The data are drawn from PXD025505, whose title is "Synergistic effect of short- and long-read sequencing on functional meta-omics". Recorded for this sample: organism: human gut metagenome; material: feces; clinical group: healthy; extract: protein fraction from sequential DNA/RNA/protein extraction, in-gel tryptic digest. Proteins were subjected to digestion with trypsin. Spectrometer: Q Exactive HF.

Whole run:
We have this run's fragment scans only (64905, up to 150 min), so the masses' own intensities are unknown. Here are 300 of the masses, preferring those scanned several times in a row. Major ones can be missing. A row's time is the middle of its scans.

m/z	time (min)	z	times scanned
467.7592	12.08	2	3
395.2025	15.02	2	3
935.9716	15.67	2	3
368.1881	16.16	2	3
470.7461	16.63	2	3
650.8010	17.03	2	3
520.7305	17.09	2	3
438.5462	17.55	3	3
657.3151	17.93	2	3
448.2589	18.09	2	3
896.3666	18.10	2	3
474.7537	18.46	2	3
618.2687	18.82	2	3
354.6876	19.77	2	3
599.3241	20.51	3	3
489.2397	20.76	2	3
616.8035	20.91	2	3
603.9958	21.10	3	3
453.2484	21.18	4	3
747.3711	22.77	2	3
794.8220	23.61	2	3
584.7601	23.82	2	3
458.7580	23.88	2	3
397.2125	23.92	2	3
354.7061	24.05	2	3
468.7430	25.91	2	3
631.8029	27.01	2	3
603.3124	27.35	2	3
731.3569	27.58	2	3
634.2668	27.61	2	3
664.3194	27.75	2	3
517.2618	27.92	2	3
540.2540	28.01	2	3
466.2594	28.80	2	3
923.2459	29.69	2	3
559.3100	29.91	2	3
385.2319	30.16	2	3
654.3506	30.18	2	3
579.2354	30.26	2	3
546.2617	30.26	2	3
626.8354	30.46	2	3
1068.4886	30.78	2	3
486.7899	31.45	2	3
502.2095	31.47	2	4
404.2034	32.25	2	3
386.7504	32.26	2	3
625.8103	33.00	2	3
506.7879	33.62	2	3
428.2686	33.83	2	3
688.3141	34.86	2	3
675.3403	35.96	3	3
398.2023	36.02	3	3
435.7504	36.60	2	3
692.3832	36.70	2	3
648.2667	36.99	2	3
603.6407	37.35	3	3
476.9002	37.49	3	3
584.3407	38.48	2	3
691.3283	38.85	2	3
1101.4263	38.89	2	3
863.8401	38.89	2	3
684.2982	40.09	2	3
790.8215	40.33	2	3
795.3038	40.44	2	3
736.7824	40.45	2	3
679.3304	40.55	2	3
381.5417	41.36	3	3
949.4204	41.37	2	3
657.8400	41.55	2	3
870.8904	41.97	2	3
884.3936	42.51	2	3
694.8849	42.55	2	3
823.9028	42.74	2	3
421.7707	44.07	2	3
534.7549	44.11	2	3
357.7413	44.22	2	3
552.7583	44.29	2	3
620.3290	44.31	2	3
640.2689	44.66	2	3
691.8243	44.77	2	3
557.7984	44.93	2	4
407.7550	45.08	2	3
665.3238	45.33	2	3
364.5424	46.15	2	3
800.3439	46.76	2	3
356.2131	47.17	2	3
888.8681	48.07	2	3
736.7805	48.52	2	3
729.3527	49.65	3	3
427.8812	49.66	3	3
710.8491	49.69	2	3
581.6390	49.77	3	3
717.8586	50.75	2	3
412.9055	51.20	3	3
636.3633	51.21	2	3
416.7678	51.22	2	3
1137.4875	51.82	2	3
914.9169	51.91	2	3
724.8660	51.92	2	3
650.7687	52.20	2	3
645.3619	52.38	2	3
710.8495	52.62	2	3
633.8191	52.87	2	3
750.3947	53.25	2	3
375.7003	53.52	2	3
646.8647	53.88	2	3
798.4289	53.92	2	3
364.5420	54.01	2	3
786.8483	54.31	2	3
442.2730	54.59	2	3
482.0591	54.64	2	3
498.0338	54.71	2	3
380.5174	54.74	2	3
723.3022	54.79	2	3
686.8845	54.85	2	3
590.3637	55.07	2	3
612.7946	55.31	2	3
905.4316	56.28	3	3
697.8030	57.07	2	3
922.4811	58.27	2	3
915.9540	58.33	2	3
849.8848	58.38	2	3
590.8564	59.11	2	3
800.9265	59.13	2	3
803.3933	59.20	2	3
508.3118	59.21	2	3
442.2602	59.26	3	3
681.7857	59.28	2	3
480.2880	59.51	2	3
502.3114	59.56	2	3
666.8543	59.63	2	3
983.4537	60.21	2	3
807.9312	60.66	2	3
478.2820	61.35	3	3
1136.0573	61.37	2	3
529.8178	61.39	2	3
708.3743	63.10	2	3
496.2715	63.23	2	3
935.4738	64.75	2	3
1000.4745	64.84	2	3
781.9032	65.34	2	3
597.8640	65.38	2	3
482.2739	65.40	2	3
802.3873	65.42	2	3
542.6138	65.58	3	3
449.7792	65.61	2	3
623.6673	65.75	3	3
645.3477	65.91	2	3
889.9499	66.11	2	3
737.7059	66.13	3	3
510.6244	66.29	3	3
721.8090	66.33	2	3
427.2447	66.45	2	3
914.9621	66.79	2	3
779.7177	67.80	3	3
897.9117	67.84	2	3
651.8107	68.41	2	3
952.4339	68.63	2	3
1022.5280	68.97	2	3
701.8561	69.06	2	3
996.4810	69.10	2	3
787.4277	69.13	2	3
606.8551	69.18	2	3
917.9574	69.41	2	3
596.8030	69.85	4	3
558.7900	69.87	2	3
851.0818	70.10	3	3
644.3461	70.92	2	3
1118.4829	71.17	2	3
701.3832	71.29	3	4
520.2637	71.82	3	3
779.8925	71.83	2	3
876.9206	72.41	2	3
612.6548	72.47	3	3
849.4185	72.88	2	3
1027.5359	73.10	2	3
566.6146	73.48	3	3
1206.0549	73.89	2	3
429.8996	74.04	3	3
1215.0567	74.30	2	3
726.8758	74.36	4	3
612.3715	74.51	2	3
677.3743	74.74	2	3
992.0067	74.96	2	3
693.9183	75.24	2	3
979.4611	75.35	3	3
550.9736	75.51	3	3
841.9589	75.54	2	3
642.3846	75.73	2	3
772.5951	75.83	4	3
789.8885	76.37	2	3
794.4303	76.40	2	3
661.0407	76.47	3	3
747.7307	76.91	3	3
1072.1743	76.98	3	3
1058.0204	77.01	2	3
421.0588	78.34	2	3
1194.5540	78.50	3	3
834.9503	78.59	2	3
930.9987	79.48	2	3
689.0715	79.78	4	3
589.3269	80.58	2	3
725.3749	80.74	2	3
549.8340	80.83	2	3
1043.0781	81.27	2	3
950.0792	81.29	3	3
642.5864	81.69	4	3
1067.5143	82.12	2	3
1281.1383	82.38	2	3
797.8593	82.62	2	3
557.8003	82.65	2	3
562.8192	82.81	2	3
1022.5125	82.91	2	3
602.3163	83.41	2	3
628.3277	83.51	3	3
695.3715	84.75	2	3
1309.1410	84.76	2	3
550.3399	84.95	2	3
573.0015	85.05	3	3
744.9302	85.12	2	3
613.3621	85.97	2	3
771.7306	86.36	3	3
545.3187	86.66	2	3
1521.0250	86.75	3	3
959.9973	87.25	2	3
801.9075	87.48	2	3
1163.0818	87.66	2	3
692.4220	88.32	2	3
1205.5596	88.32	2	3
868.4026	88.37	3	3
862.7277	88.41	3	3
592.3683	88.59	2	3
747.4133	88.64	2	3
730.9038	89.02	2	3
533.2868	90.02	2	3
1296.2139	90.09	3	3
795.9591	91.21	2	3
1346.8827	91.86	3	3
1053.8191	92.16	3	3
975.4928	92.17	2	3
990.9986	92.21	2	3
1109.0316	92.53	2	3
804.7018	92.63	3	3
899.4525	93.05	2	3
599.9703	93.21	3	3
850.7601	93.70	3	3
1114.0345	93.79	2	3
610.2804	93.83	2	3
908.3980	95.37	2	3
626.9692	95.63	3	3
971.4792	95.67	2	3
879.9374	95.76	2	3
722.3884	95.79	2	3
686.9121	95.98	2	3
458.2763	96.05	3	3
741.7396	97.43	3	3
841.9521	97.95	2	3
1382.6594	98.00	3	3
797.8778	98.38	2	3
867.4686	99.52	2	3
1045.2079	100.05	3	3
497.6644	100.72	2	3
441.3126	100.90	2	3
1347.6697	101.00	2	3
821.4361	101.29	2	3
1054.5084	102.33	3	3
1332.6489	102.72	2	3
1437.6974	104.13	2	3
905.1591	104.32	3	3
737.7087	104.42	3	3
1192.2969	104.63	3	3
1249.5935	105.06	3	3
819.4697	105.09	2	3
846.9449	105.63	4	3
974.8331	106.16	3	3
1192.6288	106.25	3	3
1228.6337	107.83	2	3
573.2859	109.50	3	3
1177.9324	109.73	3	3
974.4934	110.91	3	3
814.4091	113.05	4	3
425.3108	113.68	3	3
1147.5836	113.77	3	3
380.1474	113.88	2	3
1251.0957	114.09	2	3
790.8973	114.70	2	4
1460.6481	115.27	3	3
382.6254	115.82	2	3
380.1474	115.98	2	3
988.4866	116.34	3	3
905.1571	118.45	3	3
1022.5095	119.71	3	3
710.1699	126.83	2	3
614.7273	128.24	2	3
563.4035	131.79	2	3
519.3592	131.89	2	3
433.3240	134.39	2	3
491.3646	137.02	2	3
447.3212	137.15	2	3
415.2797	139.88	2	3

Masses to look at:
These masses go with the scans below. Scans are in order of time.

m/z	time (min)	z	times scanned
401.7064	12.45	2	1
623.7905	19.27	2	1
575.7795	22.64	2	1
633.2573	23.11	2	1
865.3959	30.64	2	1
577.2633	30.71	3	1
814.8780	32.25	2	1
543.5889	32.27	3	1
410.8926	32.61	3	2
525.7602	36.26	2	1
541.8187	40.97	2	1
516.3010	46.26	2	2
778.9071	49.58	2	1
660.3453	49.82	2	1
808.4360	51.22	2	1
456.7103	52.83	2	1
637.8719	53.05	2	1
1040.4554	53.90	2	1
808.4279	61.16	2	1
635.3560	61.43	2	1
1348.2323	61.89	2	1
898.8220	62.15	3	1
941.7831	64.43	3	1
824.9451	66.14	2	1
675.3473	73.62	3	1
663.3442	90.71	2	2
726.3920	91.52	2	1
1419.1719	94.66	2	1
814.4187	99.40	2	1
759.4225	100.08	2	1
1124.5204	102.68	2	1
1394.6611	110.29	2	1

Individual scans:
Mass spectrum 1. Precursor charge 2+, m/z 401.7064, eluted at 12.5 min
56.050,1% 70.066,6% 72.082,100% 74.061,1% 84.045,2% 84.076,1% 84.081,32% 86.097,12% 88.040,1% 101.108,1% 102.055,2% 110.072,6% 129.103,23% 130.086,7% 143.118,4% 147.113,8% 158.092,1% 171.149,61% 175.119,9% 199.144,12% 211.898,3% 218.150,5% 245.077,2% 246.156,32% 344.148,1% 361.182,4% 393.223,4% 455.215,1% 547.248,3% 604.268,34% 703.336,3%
Interpreted peaks: {"175.119": "y1", "246.156": "y2", "361.182": "y3", "547.248": "y5", "604.268": "y6", "703.336": "y7", "199.144": "b2", "158.092": "y1-NH3", "171.149": "a2", "245.077": "ED internal", "72.082": "imm V", "84.045": "imm E-H2O", "88.040": "imm D", "102.055": "imm E"}
Leading candidate: VVGGEDAR [0.99]

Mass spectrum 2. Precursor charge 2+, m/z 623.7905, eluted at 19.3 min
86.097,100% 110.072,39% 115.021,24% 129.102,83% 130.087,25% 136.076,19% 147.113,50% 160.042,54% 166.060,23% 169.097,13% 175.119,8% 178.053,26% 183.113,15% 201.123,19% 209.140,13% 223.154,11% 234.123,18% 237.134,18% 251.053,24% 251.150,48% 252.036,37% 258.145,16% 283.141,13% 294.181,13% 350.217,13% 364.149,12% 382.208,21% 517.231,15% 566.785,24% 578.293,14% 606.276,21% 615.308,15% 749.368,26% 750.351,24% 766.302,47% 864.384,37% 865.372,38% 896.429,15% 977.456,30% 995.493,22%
Interpreted peaks: {"147.113": "y1", "606.276": "y6", "766.302": "y7", "865.372": "y8", "517.231": "y10²⁺", "382.208": "b5", "130.087": "y1-NH3", "258.145": "y2-H2O", "129.102": "a2", "283.141": "GGPA internal"}
Leading candidate: VGGPAVC(+57.02)GGTDEK [0.90]

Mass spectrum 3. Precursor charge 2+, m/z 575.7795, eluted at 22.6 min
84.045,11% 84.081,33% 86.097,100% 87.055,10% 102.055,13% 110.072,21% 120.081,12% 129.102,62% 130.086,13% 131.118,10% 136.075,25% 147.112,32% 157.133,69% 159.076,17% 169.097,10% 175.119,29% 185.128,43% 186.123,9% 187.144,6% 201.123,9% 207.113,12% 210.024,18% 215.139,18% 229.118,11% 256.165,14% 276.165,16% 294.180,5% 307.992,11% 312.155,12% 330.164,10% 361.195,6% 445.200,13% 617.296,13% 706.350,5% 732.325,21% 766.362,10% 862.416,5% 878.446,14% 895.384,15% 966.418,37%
Interpreted peaks: {"175.119": "y1", "617.296": "y5", "732.325": "y6", "895.384": "y7", "966.418": "y8", "185.128": "b2", "256.165": "b3", "157.133": "a2", "84.045": "imm Q-NH3", "86.097": "imm L/I", "136.075": "imm Y"}
Leading candidate: AIAYDQQADR [0.99]

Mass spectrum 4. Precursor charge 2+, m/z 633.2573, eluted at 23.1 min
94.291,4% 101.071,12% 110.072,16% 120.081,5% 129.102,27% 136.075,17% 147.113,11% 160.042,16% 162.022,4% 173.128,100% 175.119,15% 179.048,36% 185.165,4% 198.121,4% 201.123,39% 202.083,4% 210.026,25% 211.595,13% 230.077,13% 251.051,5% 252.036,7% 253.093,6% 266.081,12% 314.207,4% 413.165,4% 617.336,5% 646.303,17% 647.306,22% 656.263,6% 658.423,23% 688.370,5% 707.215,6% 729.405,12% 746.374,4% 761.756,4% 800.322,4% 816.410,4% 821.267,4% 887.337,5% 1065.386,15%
Interpreted peaks: {"179.048": "y1", "266.081": "y2", "707.215": "y6", "821.267": "y7", "1065.386": "y9", "201.123": "b2", "314.207": "b3", "173.128": "a2", "110.072": "imm H"}
Leading candidate: TVLMNHC(+57.02)SGSC(+57.02) [0.99]

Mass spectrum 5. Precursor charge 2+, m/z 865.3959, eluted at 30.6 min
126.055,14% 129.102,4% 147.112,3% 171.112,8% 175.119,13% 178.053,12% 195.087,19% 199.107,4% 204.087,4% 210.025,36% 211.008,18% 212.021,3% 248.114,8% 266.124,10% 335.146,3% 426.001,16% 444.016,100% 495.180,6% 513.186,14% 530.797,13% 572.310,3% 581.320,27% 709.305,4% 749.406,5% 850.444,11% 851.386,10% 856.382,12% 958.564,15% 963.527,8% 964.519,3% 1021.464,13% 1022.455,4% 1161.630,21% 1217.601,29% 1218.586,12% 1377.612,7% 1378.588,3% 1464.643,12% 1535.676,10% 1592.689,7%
Interpreted peaks: {"175.119": "y1", "1021.464": "y10", "1217.601": "y12", "1377.612": "y13", "1464.643": "y14", "1535.676": "y15", "1592.689": "y16", "195.087": "b2", "266.124": "b3", "513.186": "b5", "709.305": "b7", "248.114": "b3-H2O", "335.146": "b4-H2O", "495.180": "b5-H2O", "856.382": "prec-H2O²⁺"}
Leading candidate: HGASC(+57.02)PVGLGVSC(+57.02)SADR [0.90]

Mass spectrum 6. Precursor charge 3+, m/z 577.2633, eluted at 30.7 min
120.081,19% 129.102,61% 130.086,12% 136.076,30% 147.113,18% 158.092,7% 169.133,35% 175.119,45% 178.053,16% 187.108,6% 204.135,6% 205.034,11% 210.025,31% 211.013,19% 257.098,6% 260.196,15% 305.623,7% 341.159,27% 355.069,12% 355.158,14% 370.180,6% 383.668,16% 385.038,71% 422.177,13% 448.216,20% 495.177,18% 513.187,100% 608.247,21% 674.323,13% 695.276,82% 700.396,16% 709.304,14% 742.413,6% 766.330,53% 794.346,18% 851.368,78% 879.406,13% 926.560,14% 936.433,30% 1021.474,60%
Same neutral mass as scan 5, at another charge and at about the same time. Recurring here: scan 5's b5, b7, y1 and y10.
Interpreted peaks: {"175.119": "y1", "448.216": "y4", "608.247": "y5", "695.276": "y6", "794.346": "y7", "851.368": "y8", "1021.474": "y10", "513.187": "b5", "257.098": "b5²⁺", "305.623": "b6²⁺", "709.304": "b7", "355.158": "b7²⁺", "766.330": "b8", "383.668": "b8²⁺", "879.406": "b9", "936.433": "b10", "158.092": "y1-NH3", "495.177": "b5-H2O", "187.108": "VS internal"}
Leading candidate: HGASC(+57.02)PVGLGVSC(+57.02)SADR [0.99]

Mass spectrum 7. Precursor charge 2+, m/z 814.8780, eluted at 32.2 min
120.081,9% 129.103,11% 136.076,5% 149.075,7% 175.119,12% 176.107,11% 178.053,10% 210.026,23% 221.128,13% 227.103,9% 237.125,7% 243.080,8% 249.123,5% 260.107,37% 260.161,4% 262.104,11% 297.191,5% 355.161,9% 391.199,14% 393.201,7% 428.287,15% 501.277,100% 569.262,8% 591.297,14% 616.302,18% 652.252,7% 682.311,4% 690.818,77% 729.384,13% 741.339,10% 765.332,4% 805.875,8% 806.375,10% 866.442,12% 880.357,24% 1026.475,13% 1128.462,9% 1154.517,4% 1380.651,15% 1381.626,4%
Interpreted peaks: {"175.119": "y1", "501.277": "y5", "616.302": "y6", "729.384": "y7", "866.442": "y8", "1026.475": "y9", "1154.517": "y10", "1380.651": "y12", "690.818": "y12²⁺", "741.339": "y13²⁺", "249.123": "b2", "1128.462": "b9", "569.262": "y10-NH3²⁺", "682.311": "y12-NH3²⁺", "221.128": "a2", "805.875": "prec-H2O²⁺", "806.375": "prec-NH3²⁺", "227.103": "PE internal", "355.161": "PEQ internal", "652.252": "PEQC(+57.02)H internal", "765.332": "PEQC(+57.02)HI internal", "120.081": "imm F"}
Leading candidate: FTPEQC(+57.02)HIDPATGR [0.99]

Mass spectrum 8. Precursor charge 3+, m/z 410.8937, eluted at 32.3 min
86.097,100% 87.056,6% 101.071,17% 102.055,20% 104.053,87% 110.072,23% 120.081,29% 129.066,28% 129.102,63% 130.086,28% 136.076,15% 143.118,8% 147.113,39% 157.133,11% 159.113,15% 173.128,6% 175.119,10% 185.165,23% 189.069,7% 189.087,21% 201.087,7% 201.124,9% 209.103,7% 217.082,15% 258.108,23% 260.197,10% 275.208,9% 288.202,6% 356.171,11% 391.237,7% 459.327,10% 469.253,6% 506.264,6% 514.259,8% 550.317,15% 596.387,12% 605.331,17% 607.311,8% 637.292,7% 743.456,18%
Interpreted peaks: {"147.113": "y1", "275.208": "y2", "459.327": "y4", "596.387": "y5", "743.456": "y6", "550.317": "y10²⁺", "189.069": "b2", "129.102": "y1-H2O", "130.086": "y1-NH3", "101.071": "GA-CO internal", "129.066": "GA internal", "201.087": "AE internal", "209.103": "HA internal", "258.108": "GAE internal", "356.171": "FHA internal", "469.253": "FHAL internal", "86.097": "imm L/I", "102.055": "imm E", "104.053": "imm M", "110.072": "imm H", "120.081": "imm F"}
Leading candidate: MGAEVFHALKK [0.99]

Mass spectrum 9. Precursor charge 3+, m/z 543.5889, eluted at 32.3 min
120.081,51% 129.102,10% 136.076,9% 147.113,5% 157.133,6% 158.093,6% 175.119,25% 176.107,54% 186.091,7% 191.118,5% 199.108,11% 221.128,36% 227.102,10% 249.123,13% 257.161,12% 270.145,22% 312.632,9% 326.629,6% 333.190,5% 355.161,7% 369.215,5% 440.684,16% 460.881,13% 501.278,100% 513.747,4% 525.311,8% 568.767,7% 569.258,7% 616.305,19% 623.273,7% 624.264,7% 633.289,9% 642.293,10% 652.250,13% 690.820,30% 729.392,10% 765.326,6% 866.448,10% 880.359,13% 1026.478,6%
Same neutral mass as scan 7, in a different charge state and at about the same time. The peaks in common include that scan's b2, y1, y5, y6, y7, y8, y9 and y12²⁺.
Interpreted peaks: {"175.119": "y1", "333.190": "y3", "501.278": "y5", "616.305": "y6", "729.392": "y7", "866.448": "y8", "1026.478": "y9", "513.747": "y9²⁺", "642.293": "y11²⁺", "690.820": "y12²⁺", "460.881": "y12³⁺", "249.123": "b2", "158.093": "y1-NH3", "568.767": "y10-H2O²⁺", "569.258": "y10-NH3²⁺", "633.289": "y11-H2O²⁺", "221.128": "a2", "199.108": "TP internal", "227.102": "PE internal", "270.145": "PAT internal", "355.161": "PEQ internal", "652.250": "PEQC(+57.02)H internal", "120.081": "imm F"}
Leading candidate: FTPEQC(+57.02)HIDPATGR [0.99]

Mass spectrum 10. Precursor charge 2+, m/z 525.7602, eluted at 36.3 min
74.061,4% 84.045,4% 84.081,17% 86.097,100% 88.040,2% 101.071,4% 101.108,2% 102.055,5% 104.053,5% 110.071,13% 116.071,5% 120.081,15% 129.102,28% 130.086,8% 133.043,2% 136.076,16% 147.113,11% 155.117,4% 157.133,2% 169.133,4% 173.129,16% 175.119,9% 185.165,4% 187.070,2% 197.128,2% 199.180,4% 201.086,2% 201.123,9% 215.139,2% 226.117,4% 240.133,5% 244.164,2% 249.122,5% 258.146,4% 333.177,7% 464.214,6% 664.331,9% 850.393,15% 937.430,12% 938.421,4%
Interpreted peaks: {"147.113": "y1", "333.177": "y3", "464.214": "y4", "664.331": "y6", "850.393": "y8", "937.430": "y9", "201.123": "b2", "258.146": "b3", "129.102": "y1-H2O", "130.086": "y1-NH3", "240.133": "b3-H2O", "173.129": "a2", "187.070": "GE internal", "84.045": "imm E-H2O", "84.081": "imm K-NH3", "86.097": "imm L/I", "101.108": "imm K", "102.055": "imm E", "104.053": "imm M"}
Leading candidate: LSGESLMGEK [0.99]

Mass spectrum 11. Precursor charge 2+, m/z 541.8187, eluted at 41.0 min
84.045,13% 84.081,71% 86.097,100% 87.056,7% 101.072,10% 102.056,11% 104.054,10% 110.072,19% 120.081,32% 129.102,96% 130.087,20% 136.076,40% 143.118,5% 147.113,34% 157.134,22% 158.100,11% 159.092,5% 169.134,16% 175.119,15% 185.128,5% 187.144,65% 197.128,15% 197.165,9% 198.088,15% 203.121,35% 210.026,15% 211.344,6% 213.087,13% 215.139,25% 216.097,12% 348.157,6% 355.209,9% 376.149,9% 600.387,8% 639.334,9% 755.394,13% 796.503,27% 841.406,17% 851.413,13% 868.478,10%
Interpreted peaks: {"147.113": "y1", "355.209": "y3", "868.478": "y8", "215.139": "b2", "129.102": "y1-H2O", "130.087": "y1-NH3", "197.128": "b2-H2O", "187.144": "a2", "84.081": "imm K-NH3", "86.097": "imm L/I", "110.072": "imm H"}
Leading candidate: TIITDIAHAK [0.90]

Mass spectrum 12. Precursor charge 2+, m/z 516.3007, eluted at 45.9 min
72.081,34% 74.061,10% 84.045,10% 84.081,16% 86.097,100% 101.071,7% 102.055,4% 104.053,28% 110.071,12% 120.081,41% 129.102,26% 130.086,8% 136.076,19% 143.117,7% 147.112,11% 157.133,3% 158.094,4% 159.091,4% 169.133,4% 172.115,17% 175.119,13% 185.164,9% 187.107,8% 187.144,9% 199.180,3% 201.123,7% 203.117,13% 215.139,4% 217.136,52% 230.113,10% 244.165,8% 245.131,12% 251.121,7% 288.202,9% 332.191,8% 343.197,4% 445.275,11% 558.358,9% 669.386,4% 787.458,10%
Interpreted peaks: {"147.112": "y1", "332.191": "y3", "445.275": "y4", "558.358": "y5", "787.458": "y7", "245.131": "b2", "129.102": "y1-H2O", "130.086": "y1-NH3", "201.123": "y2-NH3", "669.386": "y6-NH3", "217.136": "a2", "187.144": "LT-CO internal", "215.139": "LT internal", "230.113": "TQ internal", "343.197": "LTQ internal", "74.061": "imm T", "84.045": "imm Q-NH3", "84.081": "imm K-NH3", "86.097": "imm L/I", "101.071": "imm Q", "104.053": "imm M"}
Leading candidate: MLTQIINAK [0.99]

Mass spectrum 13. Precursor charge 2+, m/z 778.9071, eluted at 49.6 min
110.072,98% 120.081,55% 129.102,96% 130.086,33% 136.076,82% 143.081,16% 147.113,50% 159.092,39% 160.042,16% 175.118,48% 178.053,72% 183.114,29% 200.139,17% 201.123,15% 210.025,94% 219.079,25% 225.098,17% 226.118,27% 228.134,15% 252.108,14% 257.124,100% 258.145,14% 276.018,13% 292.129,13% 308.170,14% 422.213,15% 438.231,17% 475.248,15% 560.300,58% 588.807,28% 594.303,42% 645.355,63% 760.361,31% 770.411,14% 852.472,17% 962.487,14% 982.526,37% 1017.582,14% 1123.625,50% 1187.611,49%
Interpreted peaks: {"147.113": "y1", "962.487": "y8", "1187.611": "y10", "594.303": "y10²⁺", "143.081": "b2", "257.124": "b3", "129.102": "y1-H2O", "130.086": "y1-NH3", "200.139": "y2-H2O", "201.123": "y2-NH3"}
Leading candidate: AANLPQQM(+15.99)IENIAK [0.90]

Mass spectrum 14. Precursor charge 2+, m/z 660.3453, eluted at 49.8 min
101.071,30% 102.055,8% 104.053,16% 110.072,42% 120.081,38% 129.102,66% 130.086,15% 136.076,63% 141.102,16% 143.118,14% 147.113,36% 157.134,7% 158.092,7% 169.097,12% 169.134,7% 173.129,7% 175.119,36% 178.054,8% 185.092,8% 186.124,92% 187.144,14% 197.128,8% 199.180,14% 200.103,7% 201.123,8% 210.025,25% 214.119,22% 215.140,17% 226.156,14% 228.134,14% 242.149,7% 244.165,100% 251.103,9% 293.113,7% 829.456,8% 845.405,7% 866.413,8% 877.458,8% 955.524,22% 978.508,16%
Interpreted peaks: {"147.113": "y1", "244.165": "y2", "877.458": "y7", "978.508": "y8", "214.119": "b2", "129.102": "y1-H2O", "130.086": "y1-NH3", "226.156": "y2-H2O", "186.124": "a2", "228.134": "VQ internal", "293.113": "YE internal", "101.071": "imm Q", "102.055": "imm E", "136.076": "imm Y"}
Leading candidate: NVQTYEIIDPK [0.99]

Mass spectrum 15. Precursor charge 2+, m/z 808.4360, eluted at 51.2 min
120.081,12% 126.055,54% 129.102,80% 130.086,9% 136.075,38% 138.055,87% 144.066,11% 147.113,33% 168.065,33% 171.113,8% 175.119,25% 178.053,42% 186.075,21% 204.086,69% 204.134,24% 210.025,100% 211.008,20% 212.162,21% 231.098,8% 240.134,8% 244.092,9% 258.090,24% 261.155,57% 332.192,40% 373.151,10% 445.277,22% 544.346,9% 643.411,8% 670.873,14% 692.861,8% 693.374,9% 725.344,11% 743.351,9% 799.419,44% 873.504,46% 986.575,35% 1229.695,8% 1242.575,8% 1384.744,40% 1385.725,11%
Interpreted peaks: {"147.113": "y1", "204.134": "y2", "261.155": "y3", "332.192": "y4", "445.277": "y5", "544.346": "y6", "643.411": "y7", "873.504": "y9", "986.575": "y10", "1229.695": "y12", "743.351": "b6", "129.102": "y1-H2O", "130.086": "y1-NH3", "670.873": "y13-NH3²⁺", "725.344": "b6-H2O", "231.098": "a2", "799.419": "prec-H2O²⁺"}
Leading candidate: EEQDKLTEVVLAGGK [0.90]

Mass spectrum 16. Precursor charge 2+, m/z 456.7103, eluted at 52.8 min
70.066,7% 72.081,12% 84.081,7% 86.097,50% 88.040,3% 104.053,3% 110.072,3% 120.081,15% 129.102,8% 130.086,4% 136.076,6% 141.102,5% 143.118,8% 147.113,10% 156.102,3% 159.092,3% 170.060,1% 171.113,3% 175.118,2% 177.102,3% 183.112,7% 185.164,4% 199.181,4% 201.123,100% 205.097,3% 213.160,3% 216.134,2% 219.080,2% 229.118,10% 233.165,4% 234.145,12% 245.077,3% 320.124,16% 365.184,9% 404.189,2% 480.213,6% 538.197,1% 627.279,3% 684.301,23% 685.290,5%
Interpreted peaks: {"147.113": "y1", "234.145": "y2", "365.184": "y3", "480.213": "y4", "627.279": "y5", "684.301": "y6", "229.118": "b2", "129.102": "y1-H2O", "130.086": "y1-NH3", "216.134": "y2-H2O", "88.040": "a1", "201.123": "a2", "143.118": "LG-CO internal", "171.113": "LG internal", "177.102": "GF-CO internal", "205.097": "GF internal", "219.080": "MS internal", "320.124": "GFD internal", "84.081": "imm K-NH3", "86.097": "imm L/I", "104.053": "imm M", "120.081": "imm F"}
Leading candidate: DLGFDMSK [0.99]

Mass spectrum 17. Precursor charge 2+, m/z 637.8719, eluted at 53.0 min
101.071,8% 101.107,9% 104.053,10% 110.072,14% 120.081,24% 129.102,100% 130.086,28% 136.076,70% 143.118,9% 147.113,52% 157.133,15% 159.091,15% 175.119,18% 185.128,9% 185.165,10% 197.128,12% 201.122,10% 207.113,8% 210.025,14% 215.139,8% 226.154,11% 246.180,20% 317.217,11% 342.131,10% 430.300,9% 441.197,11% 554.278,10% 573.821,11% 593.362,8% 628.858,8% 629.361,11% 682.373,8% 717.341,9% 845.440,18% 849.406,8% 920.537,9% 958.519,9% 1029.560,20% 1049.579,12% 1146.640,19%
Interpreted peaks: {"147.113": "y1", "246.180": "y2", "317.217": "y3", "430.300": "y4", "593.362": "y5", "920.537": "y8", "1049.579": "y9", "1146.640": "y10", "573.821": "y10²⁺", "226.154": "b2", "682.373": "b6", "845.440": "b7", "958.519": "b8", "1029.560": "b9", "129.102": "y1-H2O", "130.086": "y1-NH3", "101.107": "a1", "628.858": "prec-H2O²⁺", "629.361": "prec-NH3²⁺", "157.133": "LA-CO internal", "185.128": "LA internal", "342.131": "PED internal", "441.197": "PEDV internal", "554.278": "PEDVI internal", "717.341": "PEDVIY internal", "136.076": "imm Y"}
Leading candidate: KPEDVIYLAVK [0.99]

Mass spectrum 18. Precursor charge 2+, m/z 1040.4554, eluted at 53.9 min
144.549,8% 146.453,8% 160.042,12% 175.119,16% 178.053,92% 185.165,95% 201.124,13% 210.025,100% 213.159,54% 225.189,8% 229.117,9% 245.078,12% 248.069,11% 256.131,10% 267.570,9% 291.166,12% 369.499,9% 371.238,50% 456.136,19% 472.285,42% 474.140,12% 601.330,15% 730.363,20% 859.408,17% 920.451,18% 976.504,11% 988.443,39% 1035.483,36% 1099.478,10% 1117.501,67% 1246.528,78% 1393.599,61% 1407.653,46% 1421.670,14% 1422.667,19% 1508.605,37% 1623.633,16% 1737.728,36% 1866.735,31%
Interpreted peaks: {"175.119": "y1", "371.238": "y3", "472.285": "y4", "601.330": "y5", "730.363": "y6", "859.408": "y7", "988.443": "y8", "1117.501": "y9", "1246.528": "y10", "1393.599": "y11", "1508.605": "y12", "1737.728": "y14", "1866.735": "y15", "213.159": "b2", "1099.478": "y9-H2O", "185.165": "a2", "229.117": "VE internal", "474.140": "EDND internal"}
Leading candidate: IVEDNDFEEEEEETPVR as its M+1 isotope [0.95]

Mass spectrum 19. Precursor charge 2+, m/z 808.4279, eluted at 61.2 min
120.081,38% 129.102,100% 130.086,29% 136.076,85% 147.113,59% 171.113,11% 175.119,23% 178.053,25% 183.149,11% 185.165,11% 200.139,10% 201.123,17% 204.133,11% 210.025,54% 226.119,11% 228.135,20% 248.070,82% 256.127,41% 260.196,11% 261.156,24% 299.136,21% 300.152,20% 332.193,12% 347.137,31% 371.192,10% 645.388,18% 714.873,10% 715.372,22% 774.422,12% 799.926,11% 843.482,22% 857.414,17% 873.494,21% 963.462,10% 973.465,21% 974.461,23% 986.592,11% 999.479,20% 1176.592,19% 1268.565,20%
Same precursor as scan 15, but 10 min later. The peaks in common include scan 15's y1, y2, y3, y4, y9 and y10.
Interpreted peaks: {"147.113": "y1", "204.133": "y2", "261.156": "y3", "332.193": "y4", "873.494": "y9", "986.592": "y10", "973.465": "b8", "129.102": "y1-H2O", "130.086": "y1-NH3", "799.926": "prec-NH3²⁺", "974.461": "b8 iso1"}
Leading candidate: EEQDKLTEVVLAGGK [0.99]

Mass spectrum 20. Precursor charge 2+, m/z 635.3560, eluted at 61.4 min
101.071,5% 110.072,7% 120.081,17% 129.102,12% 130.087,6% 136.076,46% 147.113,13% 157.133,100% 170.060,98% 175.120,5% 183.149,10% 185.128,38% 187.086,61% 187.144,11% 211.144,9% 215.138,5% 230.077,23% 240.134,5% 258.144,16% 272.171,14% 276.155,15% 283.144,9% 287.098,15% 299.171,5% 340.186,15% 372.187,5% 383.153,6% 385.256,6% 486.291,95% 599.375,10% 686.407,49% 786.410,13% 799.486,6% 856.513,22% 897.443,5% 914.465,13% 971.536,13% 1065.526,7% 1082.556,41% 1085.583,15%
Interpreted peaks: {"147.113": "y1", "276.155": "y2", "486.291": "y4", "599.375": "y5", "686.407": "y6", "799.486": "y7", "856.513": "y8", "971.536": "y9", "1085.583": "y10", "185.128": "b2", "299.171": "b3", "129.102": "y1-H2O", "130.087": "y1-NH3", "258.144": "y2-H2O", "157.133": "a2", "183.149": "LP-CO internal", "211.144": "LP internal", "230.077": "ND internal", "287.098": "NDG internal", "340.186": "PIE internal"}
Leading candidate: AINDGISLPIEK [0.99]

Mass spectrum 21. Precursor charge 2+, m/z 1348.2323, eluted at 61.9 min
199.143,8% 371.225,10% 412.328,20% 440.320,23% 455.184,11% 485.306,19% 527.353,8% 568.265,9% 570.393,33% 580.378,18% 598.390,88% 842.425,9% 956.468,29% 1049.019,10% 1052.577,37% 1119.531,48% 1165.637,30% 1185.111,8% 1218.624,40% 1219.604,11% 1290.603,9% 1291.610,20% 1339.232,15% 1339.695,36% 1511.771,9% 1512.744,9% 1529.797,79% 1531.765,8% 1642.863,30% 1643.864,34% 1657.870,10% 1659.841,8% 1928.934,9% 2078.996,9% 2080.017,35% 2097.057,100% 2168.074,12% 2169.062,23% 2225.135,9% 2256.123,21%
Interpreted peaks: {"842.425": "y7", "956.468": "y8", "1119.531": "y9", "1218.624": "y10", "1529.797": "y13", "1642.863": "y14", "1928.934": "y17", "2097.057": "y19", "1049.019": "y19²⁺", "2168.074": "y20", "440.320": "b4", "527.353": "b5", "598.390": "b6", "1052.577": "b11", "1165.637": "b12", "1511.771": "y13-H2O", "1512.744": "y13-NH3", "2078.996": "y19-H2O", "2080.017": "y19-NH3", "580.378": "b6-H2O", "570.393": "a6", "1339.232": "prec-NH3²⁺", "199.143": "VV internal", "371.225": "VISA internal", "455.184": "PAGND internal", "568.265": "PAGNDL internal", "1643.864": "y14 iso1", "2169.062": "y20 iso1"}
Leading candidate: KVVISAPAGNDLPTIVYNTNHETLK as its M+1 isotope [0.90]

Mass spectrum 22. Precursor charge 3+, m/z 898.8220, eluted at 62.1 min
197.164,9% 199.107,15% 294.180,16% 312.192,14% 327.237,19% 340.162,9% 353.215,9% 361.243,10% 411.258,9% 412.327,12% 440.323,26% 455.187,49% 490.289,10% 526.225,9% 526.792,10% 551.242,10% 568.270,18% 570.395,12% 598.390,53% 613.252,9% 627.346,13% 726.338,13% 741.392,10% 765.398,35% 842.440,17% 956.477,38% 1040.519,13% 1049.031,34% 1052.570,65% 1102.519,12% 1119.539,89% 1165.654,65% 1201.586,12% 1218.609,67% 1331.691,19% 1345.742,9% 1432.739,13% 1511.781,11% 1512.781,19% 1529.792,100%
Interpreted peaks: {"361.243": "y3", "490.289": "y4", "627.346": "y5", "741.392": "y6", "842.440": "y7", "956.477": "y8", "1119.539": "y9", "1218.609": "y10", "1331.691": "y11", "1432.739": "y12", "1529.792": "y13", "765.398": "y13²⁺", "1049.031": "y19²⁺", "327.237": "b3", "440.323": "b4", "598.390": "b6", "1052.570": "b11", "526.792": "b11²⁺", "1165.654": "b12", "1102.519": "y9-NH3", "1201.586": "y10-NH3", "1511.781": "y13-H2O", "1040.519": "y19-NH3²⁺", "1345.742": "b14-H2O", "412.327": "a4", "570.395": "a6", "199.107": "PT internal", "294.180": "LPT-H2O internal", "312.192": "LPT internal", "340.162": "PAGN internal", "411.258": "PTIV internal", "455.187": "PAGND internal", "568.270": "PAGNDL internal", "1512.781": "y13-H2O iso1"}
Leading candidate: KVVISAPAGNDLPTIVYNTNHETLK [0.99]

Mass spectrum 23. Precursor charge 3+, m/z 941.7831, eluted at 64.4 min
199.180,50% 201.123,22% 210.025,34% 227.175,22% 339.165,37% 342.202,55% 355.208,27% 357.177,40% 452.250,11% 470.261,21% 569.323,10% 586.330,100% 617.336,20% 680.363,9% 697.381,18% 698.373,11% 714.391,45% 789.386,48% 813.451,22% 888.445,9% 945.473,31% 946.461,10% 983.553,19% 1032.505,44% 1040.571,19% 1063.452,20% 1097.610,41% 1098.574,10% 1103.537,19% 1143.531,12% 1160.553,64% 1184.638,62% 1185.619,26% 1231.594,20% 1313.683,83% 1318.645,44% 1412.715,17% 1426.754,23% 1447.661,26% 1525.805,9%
Interpreted peaks: {"355.208": "y3", "617.336": "y5", "789.386": "y7", "888.445": "y8", "945.473": "y9", "1032.505": "y10", "1103.537": "y11", "1160.553": "y12", "1231.594": "y13", "1318.645": "y14", "1447.661": "y15", "1063.452": "y21²⁺", "227.175": "b2", "342.202": "b3", "697.381": "b7", "201.123": "y2-NH3", "1143.531": "y12-NH3", "680.363": "b7-NH3", "199.180": "a2"}
Leading candidate: LLDLGNASGEQNYESAGASGVGDYVHAK as its M+1 isotope [0.98]

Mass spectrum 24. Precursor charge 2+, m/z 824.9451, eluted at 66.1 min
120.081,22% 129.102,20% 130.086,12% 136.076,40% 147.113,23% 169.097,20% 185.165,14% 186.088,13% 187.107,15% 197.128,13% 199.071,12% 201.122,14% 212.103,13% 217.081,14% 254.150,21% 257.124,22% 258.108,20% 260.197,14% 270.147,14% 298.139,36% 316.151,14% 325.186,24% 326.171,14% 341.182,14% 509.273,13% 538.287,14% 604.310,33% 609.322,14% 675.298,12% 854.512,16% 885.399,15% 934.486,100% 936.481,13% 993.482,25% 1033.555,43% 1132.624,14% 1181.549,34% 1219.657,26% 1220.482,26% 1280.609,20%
Interpreted peaks: {"147.113": "y1", "260.197": "y2", "609.322": "y5", "934.486": "y8", "1033.555": "y9", "1132.624": "y10", "1219.657": "y11", "129.102": "y1-H2O", "130.086": "y1-NH3", "254.150": "b3-H2O", "341.182": "b4-H2O", "326.171": "PVE internal", "675.298": "PVEYEG internal", "136.076": "imm Y"}
Leading candidate: ASLSASVVPVEYEGIK [0.90]
Another precursor seems to contribute: EAGIVGMGGAGFPTC(+57.02)VK [z=2] - b3 258.108, y5 604.310, y10 993.482, y12 1181.549, y13 1280.609

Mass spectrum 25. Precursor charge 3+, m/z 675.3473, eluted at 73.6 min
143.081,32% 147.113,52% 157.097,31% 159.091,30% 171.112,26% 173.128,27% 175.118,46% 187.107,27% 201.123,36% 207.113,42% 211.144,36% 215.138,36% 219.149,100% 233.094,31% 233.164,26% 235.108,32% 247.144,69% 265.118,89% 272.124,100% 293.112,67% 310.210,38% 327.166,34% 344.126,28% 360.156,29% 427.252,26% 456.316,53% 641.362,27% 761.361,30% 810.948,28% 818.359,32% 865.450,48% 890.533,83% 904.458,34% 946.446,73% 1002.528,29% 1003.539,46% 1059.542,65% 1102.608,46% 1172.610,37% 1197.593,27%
Interpreted peaks: {"175.118": "y1", "818.359": "y7", "946.446": "y8", "1059.542": "y9", "1172.610": "y10", "865.450": "y15²⁺", "293.112": "b2", "265.118": "a2", "360.156": "MLD internal", "427.252": "LDVV internal"}
Leading candidate: YEMLDVVLIKDNEGVER as its M+2 isotope [0.90]

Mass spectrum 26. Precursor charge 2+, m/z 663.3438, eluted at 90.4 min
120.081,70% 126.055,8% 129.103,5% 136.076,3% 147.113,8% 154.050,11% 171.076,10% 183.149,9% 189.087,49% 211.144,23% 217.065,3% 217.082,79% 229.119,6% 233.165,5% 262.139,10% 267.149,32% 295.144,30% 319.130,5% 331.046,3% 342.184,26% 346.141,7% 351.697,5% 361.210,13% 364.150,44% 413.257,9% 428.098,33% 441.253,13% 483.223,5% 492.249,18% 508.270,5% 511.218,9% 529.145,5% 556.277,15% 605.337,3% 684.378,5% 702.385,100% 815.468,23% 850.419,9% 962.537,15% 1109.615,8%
Interpreted peaks: {"147.113": "y1", "262.139": "y2", "361.210": "y3", "492.249": "y4", "605.337": "y5", "702.385": "y6", "351.697": "y6²⁺", "815.468": "y7", "962.537": "y8", "1109.615": "y9", "217.082": "b2", "364.150": "b3", "511.218": "b4", "129.103": "y1-H2O", "684.378": "y6-H2O", "346.141": "b3-H2O", "189.087": "a2", "483.223": "a4", "183.149": "IP-CO internal", "211.144": "IP internal", "267.149": "FF-CO internal", "295.144": "FF internal", "342.184": "PLM internal", "441.253": "PLMV internal", "556.277": "PLMVD internal", "120.081": "imm F"}
Leading candidate: SEFFIPLMVDK [0.99]

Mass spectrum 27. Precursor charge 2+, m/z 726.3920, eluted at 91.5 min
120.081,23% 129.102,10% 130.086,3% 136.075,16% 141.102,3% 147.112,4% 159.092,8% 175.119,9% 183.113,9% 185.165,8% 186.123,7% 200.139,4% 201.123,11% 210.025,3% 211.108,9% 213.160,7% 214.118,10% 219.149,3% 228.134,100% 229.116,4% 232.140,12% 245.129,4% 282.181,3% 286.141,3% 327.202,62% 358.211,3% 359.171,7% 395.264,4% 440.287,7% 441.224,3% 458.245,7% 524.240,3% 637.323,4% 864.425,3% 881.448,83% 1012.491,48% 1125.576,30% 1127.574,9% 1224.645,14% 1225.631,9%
Interpreted peaks: {"175.119": "y1", "232.140": "y2", "524.240": "y4", "637.323": "y5", "881.448": "y7", "441.224": "y7²⁺", "1012.491": "y8", "1125.576": "y9", "1224.645": "y10", "228.134": "b2", "327.202": "b3", "440.287": "b4", "864.425": "y7-NH3", "211.108": "b2-NH3", "200.139": "a2", "185.165": "VI-CO internal", "186.123": "NV-CO internal", "213.160": "VI internal", "214.118": "NV internal", "245.129": "IM internal", "358.211": "PFL internal", "458.245": "NVIM internal", "120.081": "imm F", "136.075": "imm Y"}
Leading candidate: INVIMPFLYEGR [0.98]

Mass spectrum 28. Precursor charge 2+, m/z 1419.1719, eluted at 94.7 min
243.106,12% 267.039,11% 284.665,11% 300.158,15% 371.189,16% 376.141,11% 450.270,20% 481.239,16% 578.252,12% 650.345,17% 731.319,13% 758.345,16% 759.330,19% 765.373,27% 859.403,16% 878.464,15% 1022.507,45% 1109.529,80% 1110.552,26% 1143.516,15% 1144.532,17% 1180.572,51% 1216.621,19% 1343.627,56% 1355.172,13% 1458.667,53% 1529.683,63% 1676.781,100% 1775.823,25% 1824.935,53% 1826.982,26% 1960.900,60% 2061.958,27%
Interpreted peaks: {"450.270": "y4", "650.345": "y6", "765.373": "y7", "878.464": "y8", "1022.507": "y10", "1109.529": "y11", "1180.572": "y12", "1343.627": "y13", "1458.667": "y14", "1529.683": "y15", "1676.781": "y16", "1775.823": "y17", "1960.900": "y19", "2061.958": "y20", "300.158": "b3", "371.189": "b4", "481.239": "b5-H2O", "758.345": "b7-H2O", "759.330": "b7-NH3", "859.403": "b8-H2O", "1143.516": "b11-H2O", "1144.532": "b11-NH3", "243.106": "QN internal"}
Leading candidate: EGLAQNYTGQVFADYASGSLDEAGFVK [0.99]

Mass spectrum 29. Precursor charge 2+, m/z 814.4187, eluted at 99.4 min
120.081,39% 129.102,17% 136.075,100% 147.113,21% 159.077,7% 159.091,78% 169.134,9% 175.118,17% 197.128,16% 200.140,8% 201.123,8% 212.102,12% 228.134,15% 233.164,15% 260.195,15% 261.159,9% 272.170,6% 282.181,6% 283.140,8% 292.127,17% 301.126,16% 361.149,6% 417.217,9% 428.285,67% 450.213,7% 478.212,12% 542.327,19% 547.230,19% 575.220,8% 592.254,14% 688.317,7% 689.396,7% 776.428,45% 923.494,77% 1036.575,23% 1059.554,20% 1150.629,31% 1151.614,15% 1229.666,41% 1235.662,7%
Interpreted peaks: {"147.113": "y1", "260.195": "y2", "428.285": "y4", "542.327": "y5", "689.396": "y6", "776.428": "y7", "923.494": "y8", "1036.575": "y9", "1150.629": "y10", "292.127": "b3", "478.212": "b4", "592.254": "b5", "129.102": "y1-H2O", "575.220": "b5-NH3", "688.317": "b6-NH3", "450.213": "a4", "200.140": "NL-CO internal", "212.102": "NP internal", "228.134": "NL internal", "233.164": "LF-CO internal", "261.159": "LF internal", "282.181": "PAL internal", "283.140": "NPA internal", "301.126": "WN internal", "120.081": "imm F", "136.075": "imm Y", "159.091": "imm W"}
Leading candidate: AGYWNLFSFNPALK [0.99]

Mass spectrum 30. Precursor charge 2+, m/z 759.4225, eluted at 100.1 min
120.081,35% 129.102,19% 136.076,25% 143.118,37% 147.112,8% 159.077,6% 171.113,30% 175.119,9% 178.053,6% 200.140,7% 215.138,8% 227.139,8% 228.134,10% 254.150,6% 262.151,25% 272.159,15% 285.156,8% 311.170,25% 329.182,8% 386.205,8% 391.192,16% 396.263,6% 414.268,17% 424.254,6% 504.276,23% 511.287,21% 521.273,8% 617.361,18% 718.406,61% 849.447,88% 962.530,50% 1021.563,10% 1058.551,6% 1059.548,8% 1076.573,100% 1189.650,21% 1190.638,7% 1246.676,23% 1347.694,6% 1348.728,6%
Interpreted peaks: {"175.119": "y1", "262.151": "y2", "391.192": "y3", "504.276": "y4", "617.361": "y5", "718.406": "y6", "849.447": "y7", "962.530": "y8", "1076.573": "y9", "1189.650": "y10", "1246.676": "y11", "171.113": "b2", "272.159": "b3", "329.182": "b4", "1059.548": "y9-NH3", "254.150": "b3-H2O", "311.170": "b4-H2O", "424.254": "b5-H2O", "143.118": "a2", "159.077": "TG internal", "200.140": "LN-CO internal", "215.138": "LT internal", "228.134": "LN internal", "285.156": "GLN internal", "386.205": "TGLN internal"}
Leading candidate: GLTGLNLMTILESR [0.99]

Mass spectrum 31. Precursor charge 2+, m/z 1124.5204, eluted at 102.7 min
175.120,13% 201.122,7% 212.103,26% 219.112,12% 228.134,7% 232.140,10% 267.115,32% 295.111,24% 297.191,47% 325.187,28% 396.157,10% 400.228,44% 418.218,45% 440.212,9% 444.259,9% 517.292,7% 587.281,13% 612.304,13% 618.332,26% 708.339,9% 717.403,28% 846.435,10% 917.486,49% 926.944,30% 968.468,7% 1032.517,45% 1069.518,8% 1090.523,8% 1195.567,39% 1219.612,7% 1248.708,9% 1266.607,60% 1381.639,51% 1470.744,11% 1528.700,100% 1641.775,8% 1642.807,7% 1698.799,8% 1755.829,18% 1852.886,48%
Interpreted peaks: {"175.120": "y1", "232.140": "y2", "418.218": "y3", "517.292": "y4", "618.332": "y5", "717.403": "y6", "846.435": "y7", "917.486": "y8", "1032.517": "y9", "1195.567": "y10", "1266.607": "y11", "1381.639": "y12", "1528.700": "y13", "1641.775": "y14", "1698.799": "y15", "1755.829": "y16", "1852.886": "y17", "926.944": "y17²⁺", "295.111": "b2", "396.157": "b3", "968.468": "y18-H2O²⁺", "267.115": "a2", "201.122": "VT internal", "212.103": "PGG internal", "228.134": "GGI internal", "325.187": "PGGI internal", "587.281": "PGGIFD internal"}
Leading candidate: YMTPGGIFDAYDAEVTVWGR [0.99]

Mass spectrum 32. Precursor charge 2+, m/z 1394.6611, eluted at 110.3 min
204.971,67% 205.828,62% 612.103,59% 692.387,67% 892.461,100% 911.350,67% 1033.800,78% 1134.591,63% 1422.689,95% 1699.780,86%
Interpreted peaks: {"692.387": "y6", "892.461": "y8", "1134.591": "y10"}
Leading candidate: DWADPTTSTLNYTADEIAEGIDFIK as its M+2 isotope [0.25] or DWADPTTSTLN(+0.98)YTADEIAEGIDFIK as its M+1 isotope [0.10]

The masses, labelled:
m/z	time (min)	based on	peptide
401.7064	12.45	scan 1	VVGGEDAR
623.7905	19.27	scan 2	VGGPAVC(+57.02)GGTDEK
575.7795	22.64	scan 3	AIAYDQQADR
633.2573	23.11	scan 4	TVLMNHC(+57.02)SGSC(+57.02)
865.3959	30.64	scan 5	HGASC(+57.02)PVGLGVSC(+57.02)SADR
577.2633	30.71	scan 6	HGASC(+57.02)PVGLGVSC(+57.02)SADR
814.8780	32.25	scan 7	FTPEQC(+57.02)HIDPATGR
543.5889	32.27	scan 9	FTPEQC(+57.02)HIDPATGR
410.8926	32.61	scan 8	MGAEVFHALKK
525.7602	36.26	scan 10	LSGESLMGEK
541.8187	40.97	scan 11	TIITDIAHAK
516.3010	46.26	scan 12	MLTQIINAK
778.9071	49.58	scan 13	AANLPQQM(+15.99)IENIAK
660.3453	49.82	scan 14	NVQTYEIIDPK
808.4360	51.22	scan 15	EEQDKLTEVVLAGGK
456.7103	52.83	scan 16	DLGFDMSK
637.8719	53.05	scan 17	KPEDVIYLAVK
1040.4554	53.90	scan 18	IVEDNDFEEEEEETPVR as its M+1 isotope
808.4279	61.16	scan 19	EEQDKLTEVVLAGGK
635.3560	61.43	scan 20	AINDGISLPIEK
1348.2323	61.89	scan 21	KVVISAPAGNDLPTIVYNTNHETLK as its M+1 isotope
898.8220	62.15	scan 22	KVVISAPAGNDLPTIVYNTNHETLK
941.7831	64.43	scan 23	LLDLGNASGEQNYESAGASGVGDYVHAK as its M+1 isotope
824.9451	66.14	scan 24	ASLSASVVPVEYEGIK
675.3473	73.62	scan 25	YEMLDVVLIKDNEGVER as its M+2 isotope
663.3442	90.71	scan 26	SEFFIPLMVDK
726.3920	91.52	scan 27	INVIMPFLYEGR
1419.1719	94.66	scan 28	EGLAQNYTGQVFADYASGSLDEAGFVK
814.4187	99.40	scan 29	AGYWNLFSFNPALK
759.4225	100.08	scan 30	GLTGLNLMTILESR
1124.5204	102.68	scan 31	YMTPGGIFDAYDAEVTVWGR
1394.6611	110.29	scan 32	DWADPTTSTLNYTADEIAEGIDFIK as its M+2 isotope (only a guess)